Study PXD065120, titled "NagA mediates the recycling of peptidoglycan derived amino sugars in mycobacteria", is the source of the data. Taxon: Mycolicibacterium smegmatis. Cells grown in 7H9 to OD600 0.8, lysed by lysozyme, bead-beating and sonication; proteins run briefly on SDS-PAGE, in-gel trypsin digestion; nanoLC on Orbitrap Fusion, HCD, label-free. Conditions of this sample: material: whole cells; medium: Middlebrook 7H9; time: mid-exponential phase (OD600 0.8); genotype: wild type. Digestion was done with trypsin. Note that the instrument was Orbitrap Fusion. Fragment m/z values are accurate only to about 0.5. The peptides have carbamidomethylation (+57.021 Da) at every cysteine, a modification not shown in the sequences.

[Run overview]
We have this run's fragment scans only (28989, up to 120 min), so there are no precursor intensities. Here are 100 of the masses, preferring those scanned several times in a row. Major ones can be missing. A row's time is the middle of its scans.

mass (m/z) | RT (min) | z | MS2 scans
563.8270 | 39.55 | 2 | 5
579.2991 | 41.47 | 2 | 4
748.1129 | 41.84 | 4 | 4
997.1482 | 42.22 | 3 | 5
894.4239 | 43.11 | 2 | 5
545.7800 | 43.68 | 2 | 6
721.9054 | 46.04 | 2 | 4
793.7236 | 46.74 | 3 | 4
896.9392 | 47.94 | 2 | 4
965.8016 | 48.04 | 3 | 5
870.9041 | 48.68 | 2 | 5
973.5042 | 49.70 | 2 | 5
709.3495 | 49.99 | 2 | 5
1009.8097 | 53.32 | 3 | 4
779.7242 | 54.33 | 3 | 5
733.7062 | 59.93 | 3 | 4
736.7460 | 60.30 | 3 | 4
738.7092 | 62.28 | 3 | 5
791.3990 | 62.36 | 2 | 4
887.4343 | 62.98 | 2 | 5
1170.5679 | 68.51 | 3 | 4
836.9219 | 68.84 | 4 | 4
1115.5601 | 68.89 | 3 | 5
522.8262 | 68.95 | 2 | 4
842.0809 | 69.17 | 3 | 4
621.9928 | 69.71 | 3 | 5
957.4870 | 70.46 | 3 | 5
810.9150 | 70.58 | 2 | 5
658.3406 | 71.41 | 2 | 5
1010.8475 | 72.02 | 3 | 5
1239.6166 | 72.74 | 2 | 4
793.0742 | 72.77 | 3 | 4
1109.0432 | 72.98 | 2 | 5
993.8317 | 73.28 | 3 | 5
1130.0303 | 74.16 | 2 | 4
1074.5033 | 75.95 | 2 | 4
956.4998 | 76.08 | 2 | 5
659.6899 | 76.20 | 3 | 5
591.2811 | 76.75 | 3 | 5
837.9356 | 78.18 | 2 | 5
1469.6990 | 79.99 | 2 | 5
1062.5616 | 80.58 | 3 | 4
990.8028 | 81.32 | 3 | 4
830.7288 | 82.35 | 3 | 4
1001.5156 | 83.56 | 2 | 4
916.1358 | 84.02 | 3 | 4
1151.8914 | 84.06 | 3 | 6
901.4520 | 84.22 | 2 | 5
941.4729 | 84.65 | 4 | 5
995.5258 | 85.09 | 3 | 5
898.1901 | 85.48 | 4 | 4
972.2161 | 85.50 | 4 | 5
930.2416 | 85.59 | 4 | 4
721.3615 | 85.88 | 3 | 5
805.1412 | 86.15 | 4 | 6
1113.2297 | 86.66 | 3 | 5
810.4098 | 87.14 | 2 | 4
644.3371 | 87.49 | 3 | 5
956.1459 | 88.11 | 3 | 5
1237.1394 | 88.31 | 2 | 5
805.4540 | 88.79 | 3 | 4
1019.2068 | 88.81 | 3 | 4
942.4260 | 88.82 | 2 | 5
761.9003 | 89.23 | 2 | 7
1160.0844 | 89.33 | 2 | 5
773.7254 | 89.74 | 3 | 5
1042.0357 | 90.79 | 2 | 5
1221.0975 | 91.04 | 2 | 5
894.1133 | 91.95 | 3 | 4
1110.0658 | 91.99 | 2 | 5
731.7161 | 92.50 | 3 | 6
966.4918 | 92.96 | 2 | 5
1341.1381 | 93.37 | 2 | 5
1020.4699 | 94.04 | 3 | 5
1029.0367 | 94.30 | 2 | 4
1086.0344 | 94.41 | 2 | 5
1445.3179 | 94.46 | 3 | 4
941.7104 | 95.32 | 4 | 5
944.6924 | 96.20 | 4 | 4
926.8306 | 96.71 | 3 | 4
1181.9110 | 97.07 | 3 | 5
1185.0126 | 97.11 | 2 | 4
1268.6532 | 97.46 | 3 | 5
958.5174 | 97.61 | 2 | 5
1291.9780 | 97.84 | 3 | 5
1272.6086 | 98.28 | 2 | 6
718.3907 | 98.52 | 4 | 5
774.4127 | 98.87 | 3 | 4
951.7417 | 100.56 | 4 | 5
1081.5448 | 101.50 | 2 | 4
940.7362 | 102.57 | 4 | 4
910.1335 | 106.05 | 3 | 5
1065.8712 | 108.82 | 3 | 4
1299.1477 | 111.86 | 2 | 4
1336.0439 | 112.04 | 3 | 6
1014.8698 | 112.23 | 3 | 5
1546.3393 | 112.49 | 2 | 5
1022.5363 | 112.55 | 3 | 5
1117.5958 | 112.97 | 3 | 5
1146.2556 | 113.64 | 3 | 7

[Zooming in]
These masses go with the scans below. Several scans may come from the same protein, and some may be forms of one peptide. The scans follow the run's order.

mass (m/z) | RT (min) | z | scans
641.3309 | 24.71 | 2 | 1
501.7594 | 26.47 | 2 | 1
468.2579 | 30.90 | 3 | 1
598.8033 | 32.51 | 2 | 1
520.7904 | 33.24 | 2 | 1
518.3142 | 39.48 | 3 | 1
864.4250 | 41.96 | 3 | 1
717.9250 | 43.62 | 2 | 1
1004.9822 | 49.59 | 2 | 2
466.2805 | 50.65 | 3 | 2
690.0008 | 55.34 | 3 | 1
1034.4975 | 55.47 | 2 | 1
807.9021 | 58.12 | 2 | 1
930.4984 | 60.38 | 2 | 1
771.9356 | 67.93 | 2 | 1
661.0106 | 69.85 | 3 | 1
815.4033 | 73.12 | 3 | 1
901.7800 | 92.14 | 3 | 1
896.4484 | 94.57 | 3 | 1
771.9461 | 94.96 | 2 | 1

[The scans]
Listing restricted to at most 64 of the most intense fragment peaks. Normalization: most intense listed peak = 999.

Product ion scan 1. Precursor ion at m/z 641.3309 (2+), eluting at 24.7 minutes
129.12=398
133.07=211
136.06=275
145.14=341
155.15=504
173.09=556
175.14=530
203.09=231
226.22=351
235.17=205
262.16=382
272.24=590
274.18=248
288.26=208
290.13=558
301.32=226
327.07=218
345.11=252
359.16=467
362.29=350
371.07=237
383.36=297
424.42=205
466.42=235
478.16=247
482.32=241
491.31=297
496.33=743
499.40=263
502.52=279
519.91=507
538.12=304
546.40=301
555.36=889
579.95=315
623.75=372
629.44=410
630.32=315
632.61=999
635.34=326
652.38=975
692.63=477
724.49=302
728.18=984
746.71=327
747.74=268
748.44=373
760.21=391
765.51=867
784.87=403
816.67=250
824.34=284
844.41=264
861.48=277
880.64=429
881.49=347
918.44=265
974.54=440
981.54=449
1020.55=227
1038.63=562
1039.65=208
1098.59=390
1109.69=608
Sequence: ATAGTDLGVHSPR
Confidence: near certain
Source protein: Flavin-type hydroxylase (MSMEG_2252, A0QUL6)
Explained peaks:
y1 +R 175.14
y2 +P 272.24
y3 +S 359.16
y4 +H 496.33
y6 +GV 652.38
y6(2+) 327.07
y7 +L 765.51
y7(2+) 383.36
y8 +D 880.64
y9 +T 981.54
y9(2+) 491.31
y10 +G 1038.63
y10(2+) 519.91
y11 +A 1109.69
y11(2+) 555.36
b2 +AT 173.09
b4 +AG 301.32
y9-H2O(2+) 482.32
y10-H2O 1020.55
b2-H2O 155.15
b3-H2O 226.22
a2 145.14
parent-H2O(2+) 632.61
y10 iso1 1039.65

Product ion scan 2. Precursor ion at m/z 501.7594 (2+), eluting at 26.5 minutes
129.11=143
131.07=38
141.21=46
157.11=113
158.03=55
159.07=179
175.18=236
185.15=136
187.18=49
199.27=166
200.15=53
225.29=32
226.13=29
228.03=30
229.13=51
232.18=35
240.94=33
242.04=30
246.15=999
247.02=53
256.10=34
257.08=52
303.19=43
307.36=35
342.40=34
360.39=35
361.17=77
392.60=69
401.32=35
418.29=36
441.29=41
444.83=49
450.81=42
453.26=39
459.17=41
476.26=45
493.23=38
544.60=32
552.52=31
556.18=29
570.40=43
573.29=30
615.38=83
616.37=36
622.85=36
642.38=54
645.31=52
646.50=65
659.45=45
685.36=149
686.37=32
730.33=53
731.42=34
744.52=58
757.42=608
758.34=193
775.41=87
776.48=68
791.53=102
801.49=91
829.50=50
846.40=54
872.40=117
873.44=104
Sequence: LAWRDDAR
Confidence: near certain
Source protein: Phosphoglycerate mutase (MSMEI_4467, I7GCI6)
Explained peaks:
y1 +R 175.18
y2 +A 246.15
y3 +D 361.17
y4 +D 476.26
b2 +LA 185.15
b5 +WRD 642.38
b6 +D 757.42
y2-NH3 229.13
y4-NH3 459.17
y5-NH3 615.38
y6-NH3 801.49
y7-NH3 872.40
y1-H2O or a2 157.11
Imm-W 159.07
y5-NH3 iso1 616.37
b6 iso1 758.34

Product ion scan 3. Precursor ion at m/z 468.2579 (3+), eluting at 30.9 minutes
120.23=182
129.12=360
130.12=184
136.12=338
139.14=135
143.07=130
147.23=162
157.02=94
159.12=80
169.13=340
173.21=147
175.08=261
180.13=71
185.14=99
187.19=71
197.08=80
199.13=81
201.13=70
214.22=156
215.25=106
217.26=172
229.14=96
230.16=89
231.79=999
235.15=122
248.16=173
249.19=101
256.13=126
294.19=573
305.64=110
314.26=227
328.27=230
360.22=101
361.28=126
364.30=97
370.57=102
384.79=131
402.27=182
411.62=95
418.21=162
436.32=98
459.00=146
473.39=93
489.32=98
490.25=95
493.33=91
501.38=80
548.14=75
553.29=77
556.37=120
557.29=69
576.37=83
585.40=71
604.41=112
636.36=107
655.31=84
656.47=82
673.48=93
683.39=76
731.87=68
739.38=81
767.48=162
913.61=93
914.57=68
Sequence: RHPVGGYFAGITK
Confidence: near certain
Source protein: Flavin-type hydroxylase (MSMEG_2252, A0QUL6)
Explained peaks:
y1 +K 147.23
y2 +T 248.16
y3 +I 361.28
y4 +G 418.21
y5 +A 489.32
y6 +F 636.36
y9 +GGY 913.61
b2 +RH 294.19
b6 604.41
b7 +Y 767.48
b9(2+) +FA 493.33
a1 or y1-H2O 129.12
Imm-F 120.23
Imm-Y 136.12

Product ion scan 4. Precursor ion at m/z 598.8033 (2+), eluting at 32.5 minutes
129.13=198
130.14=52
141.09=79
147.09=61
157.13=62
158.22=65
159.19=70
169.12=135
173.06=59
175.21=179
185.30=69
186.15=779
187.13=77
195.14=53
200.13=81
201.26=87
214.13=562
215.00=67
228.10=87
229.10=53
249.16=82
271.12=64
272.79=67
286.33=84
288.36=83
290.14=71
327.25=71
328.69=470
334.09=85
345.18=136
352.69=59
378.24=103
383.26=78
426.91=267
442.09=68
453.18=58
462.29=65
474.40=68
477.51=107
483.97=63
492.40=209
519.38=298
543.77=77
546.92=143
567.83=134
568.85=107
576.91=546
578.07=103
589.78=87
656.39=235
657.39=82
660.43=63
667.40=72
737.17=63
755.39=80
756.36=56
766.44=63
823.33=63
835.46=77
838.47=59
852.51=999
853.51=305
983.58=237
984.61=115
Sequence: NVMPVHGTWR
Confidence: near certain
Source protein: Ribonuclease J (rnj, A0QVT2)
Explained peaks:
y1 +R 175.21
y3 +TW 462.29
y4 +G 519.38
y5 +H 656.39
y5(2+) 328.69
y6 +V 755.39
y6(2+) 378.24
y7 +P 852.51
y7(2+) 426.91
y8 +M 983.58
y8(2+) 492.40
b2 +NV 214.13
b3 +M 345.18
y1-H2O 157.13
y1-NH3 158.22
y7-NH3 835.46
b3-H2O 327.25
b6-H2O 660.43
a2 186.15
parent-H2O(2+) 589.78
Imm-W 159.19
y5 iso1 657.39
y7 iso1 853.51
y8 iso1 984.61

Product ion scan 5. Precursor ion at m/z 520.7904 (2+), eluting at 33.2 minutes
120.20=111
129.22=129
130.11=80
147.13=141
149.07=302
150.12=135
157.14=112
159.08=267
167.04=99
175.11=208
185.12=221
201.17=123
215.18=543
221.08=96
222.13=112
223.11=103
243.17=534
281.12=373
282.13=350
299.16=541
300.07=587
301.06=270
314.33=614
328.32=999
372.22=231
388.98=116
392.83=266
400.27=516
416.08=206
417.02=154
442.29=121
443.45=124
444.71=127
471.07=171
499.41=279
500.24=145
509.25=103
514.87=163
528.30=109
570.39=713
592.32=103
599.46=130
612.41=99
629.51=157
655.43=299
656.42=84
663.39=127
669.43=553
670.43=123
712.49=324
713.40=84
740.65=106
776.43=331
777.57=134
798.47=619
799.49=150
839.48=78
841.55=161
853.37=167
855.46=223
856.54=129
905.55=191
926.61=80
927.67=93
Sequence: LEEVAVPQR
Confidence: near certain
Source protein: Erythritol/L-threitol dehydrogenase (eltD, A0QXD8)
Explained peaks:
y1 +R 175.11
y3 +PQ 400.27
y4 +V 499.41
y5 +A 570.39
y6 +V 669.43
y7 +E 798.47
y8 +E 927.67
b2 +LE 243.17
b3 +E 372.22
y1-H2O 157.14
a2 215.18
y6 iso1 670.43
y7 iso1 799.49

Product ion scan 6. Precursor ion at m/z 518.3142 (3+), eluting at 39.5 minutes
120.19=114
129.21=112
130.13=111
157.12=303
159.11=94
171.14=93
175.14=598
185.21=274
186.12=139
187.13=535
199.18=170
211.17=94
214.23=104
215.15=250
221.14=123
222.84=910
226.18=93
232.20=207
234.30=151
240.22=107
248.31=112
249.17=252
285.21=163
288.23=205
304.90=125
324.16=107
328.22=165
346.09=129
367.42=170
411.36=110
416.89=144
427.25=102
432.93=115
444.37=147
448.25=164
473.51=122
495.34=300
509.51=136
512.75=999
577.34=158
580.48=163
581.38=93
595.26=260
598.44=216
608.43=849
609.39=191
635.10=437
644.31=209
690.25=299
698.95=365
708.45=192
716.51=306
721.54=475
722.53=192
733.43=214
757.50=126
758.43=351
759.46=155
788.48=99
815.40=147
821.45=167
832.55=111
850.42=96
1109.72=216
Sequence: RQPLLIVSSDLRR
Confidence: near certain
Source protein: Phosphoglycerate mutase (MSMEI_4467, I7GCI6)
Explained peaks:
y1 +R 175.14
y3 +LR 444.37
y3(2+) 222.84
y6 +SSD 733.43
y6(2+) 367.42
y7 +V 832.55
y7(2+) 416.89
y8(2+) +I 473.51
y11(2+) +PLL 635.10
y12(2+) +Q 698.95
b2 +RQ 285.21
b4 +PL 495.34
b4(2+) 248.31
b5 +L 608.43
b5(2+) 304.90
b6 +I 721.54
b10 1109.72
y1-H2O 157.12
a1 129.21
a5 580.48
parent-H2O(3+) 512.75
b5 iso1 609.39
b6 iso1 722.53

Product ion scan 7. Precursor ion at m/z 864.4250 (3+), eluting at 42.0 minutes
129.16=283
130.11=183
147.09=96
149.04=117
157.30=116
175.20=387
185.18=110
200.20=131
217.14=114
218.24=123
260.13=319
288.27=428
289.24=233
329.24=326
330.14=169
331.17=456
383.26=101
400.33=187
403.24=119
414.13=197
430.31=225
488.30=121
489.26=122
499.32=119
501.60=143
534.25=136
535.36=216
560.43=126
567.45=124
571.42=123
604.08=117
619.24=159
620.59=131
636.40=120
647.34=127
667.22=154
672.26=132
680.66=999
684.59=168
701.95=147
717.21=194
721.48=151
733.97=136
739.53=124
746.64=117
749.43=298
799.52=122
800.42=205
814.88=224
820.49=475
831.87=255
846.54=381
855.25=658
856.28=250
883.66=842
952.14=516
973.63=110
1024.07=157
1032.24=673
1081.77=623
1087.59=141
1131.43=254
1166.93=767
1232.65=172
Relative to scan 5, the neutral mass is about 1550.69 Da heavier. The peaks in common include scan 5's y1, y3 and y4.
Sequence: MQAVVCHGPHDYRLEEVAVPQR
Confidence: near certain
Source protein: Erythritol/L-threitol dehydrogenase (eltD, A0QXD8)
Explained peaks:
y1 +R 175.20
y3 +PQ 400.33
y4 +V 499.32
y11(2+) 680.66
y14(2+) +PHD 855.25
y15(2+) +G 883.66
y16(2+) +H 952.14
y17(2+) +C 1032.24
y18(2+) +V 1081.77
y19(2+) +V 1131.43
y20(2+) +A 1166.93
b2 +MQ 260.13
b3 +A 331.17
b4 +V 430.31
b11 1232.65
y3-NH3 383.26
b19-H2O(2+) 1087.59

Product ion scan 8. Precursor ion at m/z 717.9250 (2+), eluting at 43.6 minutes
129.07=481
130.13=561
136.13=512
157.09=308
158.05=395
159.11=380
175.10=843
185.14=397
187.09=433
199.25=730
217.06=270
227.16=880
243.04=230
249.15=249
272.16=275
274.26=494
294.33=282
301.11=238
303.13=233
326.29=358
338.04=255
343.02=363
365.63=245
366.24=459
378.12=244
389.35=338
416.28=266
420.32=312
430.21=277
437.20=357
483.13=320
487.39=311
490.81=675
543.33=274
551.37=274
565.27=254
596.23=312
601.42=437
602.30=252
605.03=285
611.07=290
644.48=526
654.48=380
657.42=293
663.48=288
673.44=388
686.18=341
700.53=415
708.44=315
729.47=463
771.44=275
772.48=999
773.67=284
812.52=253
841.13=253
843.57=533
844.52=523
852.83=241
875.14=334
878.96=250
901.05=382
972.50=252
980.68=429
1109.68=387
Sequence: ILVEHAVASGAVLR
Confidence: near certain
Source protein: Flavin-type hydroxylase (MSMEG_2252, A0QUL6)
Explained peaks:
y1 +R 175.10
y7 673.44
y8 +V 772.48
y9 +A 843.57
y10 +H 980.68
y10(2+) 490.81
y11 +E 1109.68
y12(2+) +V 605.03
b2 +IL 227.16
b3 +V 326.29
b6 +EHA 663.48
a2 199.25
y8 iso1 773.67

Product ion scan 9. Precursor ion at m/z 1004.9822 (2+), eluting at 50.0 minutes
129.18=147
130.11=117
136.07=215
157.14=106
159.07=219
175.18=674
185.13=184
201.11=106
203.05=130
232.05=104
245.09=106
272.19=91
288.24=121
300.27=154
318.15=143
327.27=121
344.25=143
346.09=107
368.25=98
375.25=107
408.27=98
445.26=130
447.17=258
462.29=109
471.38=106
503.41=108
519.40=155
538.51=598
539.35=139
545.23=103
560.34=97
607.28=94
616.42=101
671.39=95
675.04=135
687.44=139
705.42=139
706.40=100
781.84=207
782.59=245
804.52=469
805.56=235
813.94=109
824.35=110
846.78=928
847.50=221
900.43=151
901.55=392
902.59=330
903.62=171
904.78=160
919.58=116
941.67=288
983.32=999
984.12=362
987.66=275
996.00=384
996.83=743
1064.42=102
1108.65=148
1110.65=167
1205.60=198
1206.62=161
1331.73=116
Sequence: TTDEITGTDRDVSVGTWR
Confidence: near certain
Source protein: L-ectoine synthase (ectC, A0QZ51)
Explained peaks:
y3 +TWR 462.29
y4 +G 519.40
y6 +SV 705.42
y7 +V 804.52
y8 +D 919.58
y9(2+) +R 538.51
y12(2+) +GTD 675.04
y15(2+) +EIT 846.78
b2 +TT 203.05
b3 +D 318.15
b4 +E 447.17
b5 +I 560.34
b11 1205.60
y1-H2O 157.14
y2-NH3 344.25
y3-NH3 445.26
y8-H2O 901.55
y12-NH3 1331.73
b2-H2O 185.13
b3-H2O 300.27
y1 or a2 175.18
parent-H2O(2+) 996.00
parent-NH3(2+) 996.83
Imm-W 159.07
y7 iso1 805.56
b11 iso1 1206.62

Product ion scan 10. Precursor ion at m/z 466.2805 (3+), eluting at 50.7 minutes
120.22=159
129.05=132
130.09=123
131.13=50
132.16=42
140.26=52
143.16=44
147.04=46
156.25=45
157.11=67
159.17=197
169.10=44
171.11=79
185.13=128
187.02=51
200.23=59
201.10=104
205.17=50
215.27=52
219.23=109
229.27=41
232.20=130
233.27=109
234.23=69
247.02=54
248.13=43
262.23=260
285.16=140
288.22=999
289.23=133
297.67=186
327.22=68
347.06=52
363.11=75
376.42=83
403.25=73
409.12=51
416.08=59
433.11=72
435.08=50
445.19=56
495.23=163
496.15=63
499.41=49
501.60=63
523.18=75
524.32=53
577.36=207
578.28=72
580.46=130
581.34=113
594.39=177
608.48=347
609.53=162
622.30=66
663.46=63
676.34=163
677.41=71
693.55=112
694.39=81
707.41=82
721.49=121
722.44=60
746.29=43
Compared with scan 6, the neutral mass is about 156.10 Da lighter. The peaks in common include that scan's b2, b4, b5 and b6. Shifted by that mass: that scan's y3 to 288.22 (y2 here), y6 to 577.36 (y5 here), y7 to 676.34 (y6 here).
Sequence: RQPLLIVSSDLR
Confidence: near certain
Source protein: Phosphoglycerate mutase (MSMEI_4467, I7GCI6)
Explained peaks:
y2 +LR 288.22
y3 +D 403.25
y5 +SS 577.36
y6 +V 676.34
b2 +RQ 285.16
b4 +PL 495.23
b5 +L 608.48
b6 +I 721.49
y1-H2O 157.11
a1 129.05
a5 580.46
b4 iso1 496.15
y5 iso1 578.28
b5 iso1 609.53
y6 iso1 677.41
b6 iso1 722.44

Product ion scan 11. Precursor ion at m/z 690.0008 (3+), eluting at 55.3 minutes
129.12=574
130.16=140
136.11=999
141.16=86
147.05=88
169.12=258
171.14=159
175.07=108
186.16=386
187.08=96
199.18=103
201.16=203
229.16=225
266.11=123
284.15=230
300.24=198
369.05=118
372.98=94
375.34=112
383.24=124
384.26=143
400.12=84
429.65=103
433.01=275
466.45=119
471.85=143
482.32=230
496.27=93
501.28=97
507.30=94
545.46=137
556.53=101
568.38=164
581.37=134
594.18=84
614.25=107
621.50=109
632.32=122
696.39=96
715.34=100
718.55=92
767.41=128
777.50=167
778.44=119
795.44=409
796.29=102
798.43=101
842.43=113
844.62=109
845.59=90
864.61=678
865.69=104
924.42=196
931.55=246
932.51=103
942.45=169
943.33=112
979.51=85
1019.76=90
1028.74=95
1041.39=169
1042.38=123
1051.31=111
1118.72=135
Sequence: TPGAM(+15.99)ASYM(+15.99)VYPAEALVHK
Confidence: near certain
Source protein: Erythritol/L-threitol dehydrogenase (eltD, A0QXD8)
Explained peaks:
y1 +K 147.05
y2 +H 284.15
y3 +V 383.24
y4 +L 496.27
y6 +EA 696.39
y8 +PA 864.61
y8(2+) 433.01
b2 +TP 199.18
b6 545.46
b7 +S 632.32
b8 +Y 795.44
b9 +M(+15.99) 942.45
b9(2+) 471.85
b10 +V 1041.39
y1-H2O 129.12
b7-H2O 614.25
b8-H2O 777.50
a2 171.14
y7 or a8 767.41
Imm-Y 136.11
b8 iso1 796.29
y8 iso1 865.69
b9 iso1 943.33
b10 iso1 1042.38

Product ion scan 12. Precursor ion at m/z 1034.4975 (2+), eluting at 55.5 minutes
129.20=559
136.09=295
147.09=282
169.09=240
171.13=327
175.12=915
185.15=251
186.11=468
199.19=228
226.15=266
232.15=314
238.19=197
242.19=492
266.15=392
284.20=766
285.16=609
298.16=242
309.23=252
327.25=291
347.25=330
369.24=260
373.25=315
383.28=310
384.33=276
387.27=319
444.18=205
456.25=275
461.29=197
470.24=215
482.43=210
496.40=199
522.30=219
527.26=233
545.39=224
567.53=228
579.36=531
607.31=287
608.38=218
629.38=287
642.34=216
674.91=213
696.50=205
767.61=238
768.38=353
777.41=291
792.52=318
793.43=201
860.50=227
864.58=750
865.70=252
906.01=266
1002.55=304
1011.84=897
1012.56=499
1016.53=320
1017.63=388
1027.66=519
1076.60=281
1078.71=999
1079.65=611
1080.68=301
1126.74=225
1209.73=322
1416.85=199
The same neutral mass as scan 11, at another charge and at about the same time. Recurring here: scan 11's b2, b6, y1, y2, y3, y4, y6 and y8.
Sequence: TPGAM(+15.99)ASYM(+15.99)VYPAEALVHK
Confidence: near certain
Source protein: Erythritol/L-threitol dehydrogenase (eltD, A0QXD8)
Explained peaks:
y1 +K 147.09
y2 +H 284.20
y3 +V 383.28
y4 +L 496.40
y5 +A 567.53
y6 +E 696.50
y7 +A 767.61
y8 +P 864.58
y9 +Y 1027.66
y10 +V 1126.74
b2 +TP 199.19
b4 +GA 327.25
b6 +M(+15.99)A 545.39
y1-H2O 129.20
y2-H2O 266.15
b3-H2O 238.19
b4-H2O 309.23
b5-H2O 456.25
b6-H2O 527.26
b8-H2O 777.41
a2 171.13
Imm-Y 136.09
y8 iso1 865.70

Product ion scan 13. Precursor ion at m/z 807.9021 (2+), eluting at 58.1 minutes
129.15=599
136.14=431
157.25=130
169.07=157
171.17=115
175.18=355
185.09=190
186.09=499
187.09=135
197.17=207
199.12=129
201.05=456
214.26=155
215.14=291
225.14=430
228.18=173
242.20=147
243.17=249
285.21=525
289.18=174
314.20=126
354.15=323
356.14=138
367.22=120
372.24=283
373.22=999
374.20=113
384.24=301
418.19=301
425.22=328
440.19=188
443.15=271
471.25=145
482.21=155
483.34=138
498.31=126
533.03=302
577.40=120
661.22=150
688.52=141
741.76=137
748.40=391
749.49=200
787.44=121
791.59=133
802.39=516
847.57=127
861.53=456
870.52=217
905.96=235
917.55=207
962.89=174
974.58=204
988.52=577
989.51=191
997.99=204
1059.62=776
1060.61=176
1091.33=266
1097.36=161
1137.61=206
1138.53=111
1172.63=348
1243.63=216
Sequence: ELEALAADNVTDPTR
Confidence: near certain
Source protein: Ribonuclease J (rnj, A0QVT2)
Explained peaks:
y1 +R 175.18
y3 +PT 373.22
y6 +VTD 688.52
y7 +N 802.39
y8 +D 917.55
y9 +A 988.52
y10 +A 1059.62
y11 +L 1172.63
y12 +A 1243.63
b2 +EL 243.17
b3 +E 372.24
b4 +A 443.15
y1-H2O 157.25
y3-NH3 356.14
y4-NH3 471.25
b2-H2O 225.14
b3-H2O 354.15
b4-H2O 425.22
a2 215.14
y3 iso1 374.20
y9 iso1 989.51
y10 iso1 1060.61

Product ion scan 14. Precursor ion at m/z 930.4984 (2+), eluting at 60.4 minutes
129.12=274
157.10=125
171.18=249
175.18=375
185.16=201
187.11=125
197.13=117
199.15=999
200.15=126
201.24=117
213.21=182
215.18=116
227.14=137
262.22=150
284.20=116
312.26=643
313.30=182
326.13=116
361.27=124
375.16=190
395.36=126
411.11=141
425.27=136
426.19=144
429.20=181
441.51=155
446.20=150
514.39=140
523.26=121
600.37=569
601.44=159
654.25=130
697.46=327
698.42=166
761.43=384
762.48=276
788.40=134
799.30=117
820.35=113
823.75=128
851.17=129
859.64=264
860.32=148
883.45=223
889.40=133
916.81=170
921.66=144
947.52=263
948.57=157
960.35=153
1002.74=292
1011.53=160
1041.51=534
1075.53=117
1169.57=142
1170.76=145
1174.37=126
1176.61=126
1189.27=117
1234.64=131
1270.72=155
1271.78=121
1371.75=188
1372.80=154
Sequence: VVLITTGTQGEPM(+15.99)AALSR
Confidence: near certain
Source protein: Ribonuclease J (rnj, A0QVT2)
Explained peaks:
y1 +R 175.18
y2 +S 262.22
y3 +L 375.16
y4 +A 446.20
y7 +PM(+15.99)A 761.43
y9 +GE 947.52
y10 +Q 1075.53
y11 +T 1176.61
b2 +VV 199.15
b3 +L 312.26
b4 +I 425.27
y1-H2O 157.10
a2 171.18
a3 284.20
parent-H2O(2+) 921.66
y9 iso1 948.57

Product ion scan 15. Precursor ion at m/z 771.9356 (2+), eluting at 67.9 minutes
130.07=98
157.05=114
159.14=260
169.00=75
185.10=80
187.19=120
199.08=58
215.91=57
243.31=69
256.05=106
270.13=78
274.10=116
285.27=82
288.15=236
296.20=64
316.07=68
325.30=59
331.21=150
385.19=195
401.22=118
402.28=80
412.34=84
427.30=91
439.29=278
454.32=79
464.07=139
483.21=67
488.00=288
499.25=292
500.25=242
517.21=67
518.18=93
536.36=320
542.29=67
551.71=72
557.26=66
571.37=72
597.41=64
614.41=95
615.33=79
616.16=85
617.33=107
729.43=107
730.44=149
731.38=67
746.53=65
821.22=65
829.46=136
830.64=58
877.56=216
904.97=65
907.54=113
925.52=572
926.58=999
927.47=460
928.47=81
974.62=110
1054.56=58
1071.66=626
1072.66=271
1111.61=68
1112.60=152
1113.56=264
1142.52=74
Sequence: SAELAPPPPLAPGGLR
Confidence: near certain
Source protein: Ribonuclease J (rnj, A0QVT2)
Explained peaks:
y4 402.28
y5 +P 499.25
y9 877.56
y9(2+) 439.29
y10 +P 974.62
y10(2+) 488.00
y11 +P 1071.66
y11(2+) 536.36
b2 +SA 159.14
b4 +EL 401.22
y1-H2O 157.05
y4-NH3 385.19
y11-NH3 1054.56
b3-H2O 270.13
b5-H2O 454.32
b3 or y2 288.15
y11 iso1 1072.66

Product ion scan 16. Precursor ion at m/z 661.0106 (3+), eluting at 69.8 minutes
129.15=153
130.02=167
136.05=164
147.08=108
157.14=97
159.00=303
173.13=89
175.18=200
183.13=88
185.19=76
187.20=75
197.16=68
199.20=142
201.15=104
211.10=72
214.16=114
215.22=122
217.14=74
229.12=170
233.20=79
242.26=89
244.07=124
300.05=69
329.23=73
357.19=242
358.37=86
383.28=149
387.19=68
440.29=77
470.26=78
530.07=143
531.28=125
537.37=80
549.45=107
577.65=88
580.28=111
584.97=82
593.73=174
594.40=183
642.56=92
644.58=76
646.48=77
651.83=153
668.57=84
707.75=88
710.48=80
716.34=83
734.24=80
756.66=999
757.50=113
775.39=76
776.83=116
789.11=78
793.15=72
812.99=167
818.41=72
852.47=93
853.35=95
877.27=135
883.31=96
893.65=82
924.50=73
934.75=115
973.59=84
Sequence: LDQLPLDGRPTDLPGMSR
Confidence: near certain
Source protein: Ribonuclease J (rnj, A0QVT2)
Explained peaks:
y1 +R 175.18
y3(2+) +MS 197.16
y7 775.39
y9 +PT 973.59
y11(2+) +GR 593.73
y13(2+) +LD 707.75
y14(2+) +P 756.66
y15(2+) +L 812.99
y16(2+) +Q 877.27
y17(2+) +D 934.75
b2 +LD 229.12
b3 +Q 357.19
b4 +L 470.26
b8 852.47
y1-H2O 157.14
y2-H2O 244.07
b2-H2O 211.10
a2 201.15
a3 329.23

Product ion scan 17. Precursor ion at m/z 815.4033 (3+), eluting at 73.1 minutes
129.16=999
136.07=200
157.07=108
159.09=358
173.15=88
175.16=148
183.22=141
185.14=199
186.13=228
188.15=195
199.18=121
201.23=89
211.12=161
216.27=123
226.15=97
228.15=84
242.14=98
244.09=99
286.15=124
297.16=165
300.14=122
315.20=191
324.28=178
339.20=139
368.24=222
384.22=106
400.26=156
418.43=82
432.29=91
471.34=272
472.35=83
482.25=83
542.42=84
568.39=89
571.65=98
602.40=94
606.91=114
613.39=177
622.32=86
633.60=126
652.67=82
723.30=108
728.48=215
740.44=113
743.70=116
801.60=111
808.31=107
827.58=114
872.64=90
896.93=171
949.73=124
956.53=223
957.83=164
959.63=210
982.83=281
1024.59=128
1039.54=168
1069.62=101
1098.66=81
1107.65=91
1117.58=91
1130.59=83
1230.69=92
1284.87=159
Sequence: ETHLGDWQGLTHLEVDAAAPGAR
Confidence: near certain
Source protein: Phosphoglycerate mutase (MSMEI_4467, I7GCI6)
Explained peaks:
y1 +R 175.16
y4 +PGA 400.26
y5 +A 471.34
y6 +A 542.42
y7 +A 613.39
y8 +D 728.48
y9 +V 827.58
y10 +E 956.53
y11 +L 1069.62
y19(2+) 982.83
y21(2+) +HL 1107.65
b3 +ETH 368.24
b9 1024.59
y2-H2O 228.15
y3-NH3 286.15
Imm-W 159.09
y5 iso1 472.35

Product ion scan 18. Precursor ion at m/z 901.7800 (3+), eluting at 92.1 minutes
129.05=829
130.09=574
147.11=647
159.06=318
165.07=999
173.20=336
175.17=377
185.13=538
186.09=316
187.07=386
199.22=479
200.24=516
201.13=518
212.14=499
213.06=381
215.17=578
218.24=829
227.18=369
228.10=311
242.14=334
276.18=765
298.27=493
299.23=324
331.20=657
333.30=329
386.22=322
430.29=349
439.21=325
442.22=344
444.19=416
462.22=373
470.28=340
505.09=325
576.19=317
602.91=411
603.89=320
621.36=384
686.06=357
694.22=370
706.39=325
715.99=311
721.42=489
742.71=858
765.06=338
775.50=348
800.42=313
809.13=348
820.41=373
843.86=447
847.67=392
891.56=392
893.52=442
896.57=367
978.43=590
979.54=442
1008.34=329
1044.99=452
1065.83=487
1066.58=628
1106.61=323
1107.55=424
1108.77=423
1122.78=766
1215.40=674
Sequence: M(+15.99)QGQLDTDLSDLGRDQAAAAAEVLAK
Confidence: very likely
Source protein: Phosphoglycerate mutase (MSMEI_4467, I7GCI6)
Explained peaks:
y1 +K 147.11
y2 +A 218.24
y3 +L 331.20
y4 +V 430.29
y14(2+) 686.06
y15(2+) +L 742.71
y16(2+) +D 800.42
y20(2+) 1008.34
y21(2+) +D 1065.83
b2 +M(+15.99)Q 276.18
b3 +G 333.30
y2-H2O 200.24
y17(2+) or y9 843.86

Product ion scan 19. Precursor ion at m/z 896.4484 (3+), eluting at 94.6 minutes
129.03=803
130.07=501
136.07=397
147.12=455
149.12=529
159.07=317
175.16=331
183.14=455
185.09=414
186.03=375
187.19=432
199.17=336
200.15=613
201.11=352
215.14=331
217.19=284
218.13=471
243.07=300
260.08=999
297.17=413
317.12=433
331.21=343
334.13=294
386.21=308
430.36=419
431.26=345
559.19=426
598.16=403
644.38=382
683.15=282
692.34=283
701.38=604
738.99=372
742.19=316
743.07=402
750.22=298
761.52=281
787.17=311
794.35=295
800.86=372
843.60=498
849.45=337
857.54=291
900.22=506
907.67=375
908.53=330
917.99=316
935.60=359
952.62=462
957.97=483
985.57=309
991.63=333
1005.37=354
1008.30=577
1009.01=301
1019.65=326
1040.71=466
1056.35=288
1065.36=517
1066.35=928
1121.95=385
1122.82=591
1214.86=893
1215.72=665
Compared with scan 18, the neutral mass is about 15.99 Da lighter. The peaks in common include scan 18's y1, y2, y3, y4 and y20(2+). Moved by the same mass: scan 18's b2 to 260.08, b3 to 317.12.
Sequence: MQGQLDTDLSDLGRDQAAAAAEVLAK
Confidence: near certain
Source protein: Phosphoglycerate mutase (MSMEI_4467, I7GCI6)
Explained peaks:
y1 +K 147.12
y2 +A 218.13
y3 +L 331.21
y4 +V 430.36
y5 +E 559.19
y7 +AA 701.38
y18(2+) 900.22
y19(2+) +D 957.97
y20(2+) +T 1008.30
y22(2+) +LD 1121.95
y24(2+) +GQ 1214.86
b2 +MQ 260.08
b3 +G 317.12
y2-H2O 200.15
y17(2+) or y9 843.60
b21(2+) or y21(2+) 1065.36

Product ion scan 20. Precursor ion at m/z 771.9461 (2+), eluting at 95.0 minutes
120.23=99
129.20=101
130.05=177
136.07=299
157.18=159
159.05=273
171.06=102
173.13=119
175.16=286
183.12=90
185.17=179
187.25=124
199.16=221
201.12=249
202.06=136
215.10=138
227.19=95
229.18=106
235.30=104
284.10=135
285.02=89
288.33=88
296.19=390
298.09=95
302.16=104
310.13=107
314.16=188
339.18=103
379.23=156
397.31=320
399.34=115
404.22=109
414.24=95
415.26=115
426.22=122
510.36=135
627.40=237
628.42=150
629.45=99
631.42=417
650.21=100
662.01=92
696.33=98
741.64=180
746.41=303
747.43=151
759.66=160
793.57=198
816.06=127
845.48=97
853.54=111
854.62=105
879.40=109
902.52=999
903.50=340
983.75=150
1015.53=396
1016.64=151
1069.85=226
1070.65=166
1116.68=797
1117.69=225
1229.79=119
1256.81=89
Sequence: ISLITLGVDNLAASR
Confidence: near certain
Source protein: Glyoxalase/bleomycin resistance protein/dioxygenase (MSMEG_1021, A0QR82)
Explained peaks:
y1 +R 175.16
y4 +AAS 404.22
y6 +NL 631.42
y7 +D 746.41
y8 +V 845.48
y9 +G 902.52
y10 +L 1015.53
y11 +T 1116.68
y12 +I 1229.79
b2 +IS 201.12
b3 +L 314.16
y1-H2O 157.18
b2-H2O 183.12
b3-H2O 296.19
b5-H2O 510.36
a2 173.13
a4 399.34
y7 iso1 747.43
y9 iso1 903.50
y10 iso1 1016.64
y11 iso1 1117.69

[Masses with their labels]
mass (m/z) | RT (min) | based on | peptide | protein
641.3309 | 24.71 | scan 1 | ATAGTDLGVHSPR | Flavin-type hydroxylase (A0QUL6)
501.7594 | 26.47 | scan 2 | LAWRDDAR | Phosphoglycerate mutase (I7GCI6)
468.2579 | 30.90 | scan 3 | RHPVGGYFAGITK | Flavin-type hydroxylase (A0QUL6)
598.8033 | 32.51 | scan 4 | NVMPVHGTWR | rnj
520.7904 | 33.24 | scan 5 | LEEVAVPQR | eltD
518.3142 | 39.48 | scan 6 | RQPLLIVSSDLRR | Phosphoglycerate mutase (I7GCI6)
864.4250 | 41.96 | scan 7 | MQAVVCHGPHDYRLEEVAVPQR | eltD
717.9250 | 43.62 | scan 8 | ILVEHAVASGAVLR | Flavin-type hydroxylase (A0QUL6)
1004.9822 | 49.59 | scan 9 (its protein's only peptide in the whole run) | TTDEITGTDRDVSVGTWR | ectC (rests on one peptide)
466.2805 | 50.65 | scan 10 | RQPLLIVSSDLR | Phosphoglycerate mutase (I7GCI6)
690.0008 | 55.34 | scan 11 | TPGAM(+15.99)ASYM(+15.99)VYPAEALVHK | eltD
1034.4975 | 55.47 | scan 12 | TPGAM(+15.99)ASYM(+15.99)VYPAEALVHK | eltD
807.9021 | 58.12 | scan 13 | ELEALAADNVTDPTR | rnj
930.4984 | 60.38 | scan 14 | VVLITTGTQGEPM(+15.99)AALSR | rnj
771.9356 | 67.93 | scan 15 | SAELAPPPPLAPGGLR | rnj
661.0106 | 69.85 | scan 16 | LDQLPLDGRPTDLPGMSR | rnj
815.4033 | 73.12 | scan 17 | ETHLGDWQGLTHLEVDAAAPGAR | Phosphoglycerate mutase (I7GCI6)
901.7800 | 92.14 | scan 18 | M(+15.99)QGQLDTDLSDLGRDQAAAAAEVLAK | Phosphoglycerate mutase (I7GCI6)
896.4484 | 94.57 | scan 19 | MQGQLDTDLSDLGRDQAAAAAEVLAK | Phosphoglycerate mutase (I7GCI6)
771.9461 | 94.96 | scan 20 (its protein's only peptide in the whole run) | ISLITLGVDNLAASR | Glyoxalase/bleomycin resistance protein/dioxygenase (A0QR82) (rests on one peptide)

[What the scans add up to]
- Scans 1, 3 and 8: 3 peptides of Flavin-type hydroxylase (MSMEG_2252, A0QUL6). These scans cover residues 88-100, 124-137 and 260-272 of its 494 residues.
- Scans 2, 6, 10, 17, 18 and 19: 5 peptides of Phosphoglycerate mutase (MSMEI_4467, I7GCI6). These scans cover residues 22-60 and 84-114 of its 226 residues.
- Scans 4, 13, 14, 15 and 16: 5 peptides of Ribonuclease J (rnj, A0QVT2). These scans cover residues 2-17, 173-190, 300-317, 392-401 and 514-528 of its 558 residues.
- Scans 5, 7, 11 and 12: 3 peptides of Erythritol/L-threitol dehydrogenase (eltD, A0QXD8). These scans cover residues 9-30 and 135-153 of its 362 residues.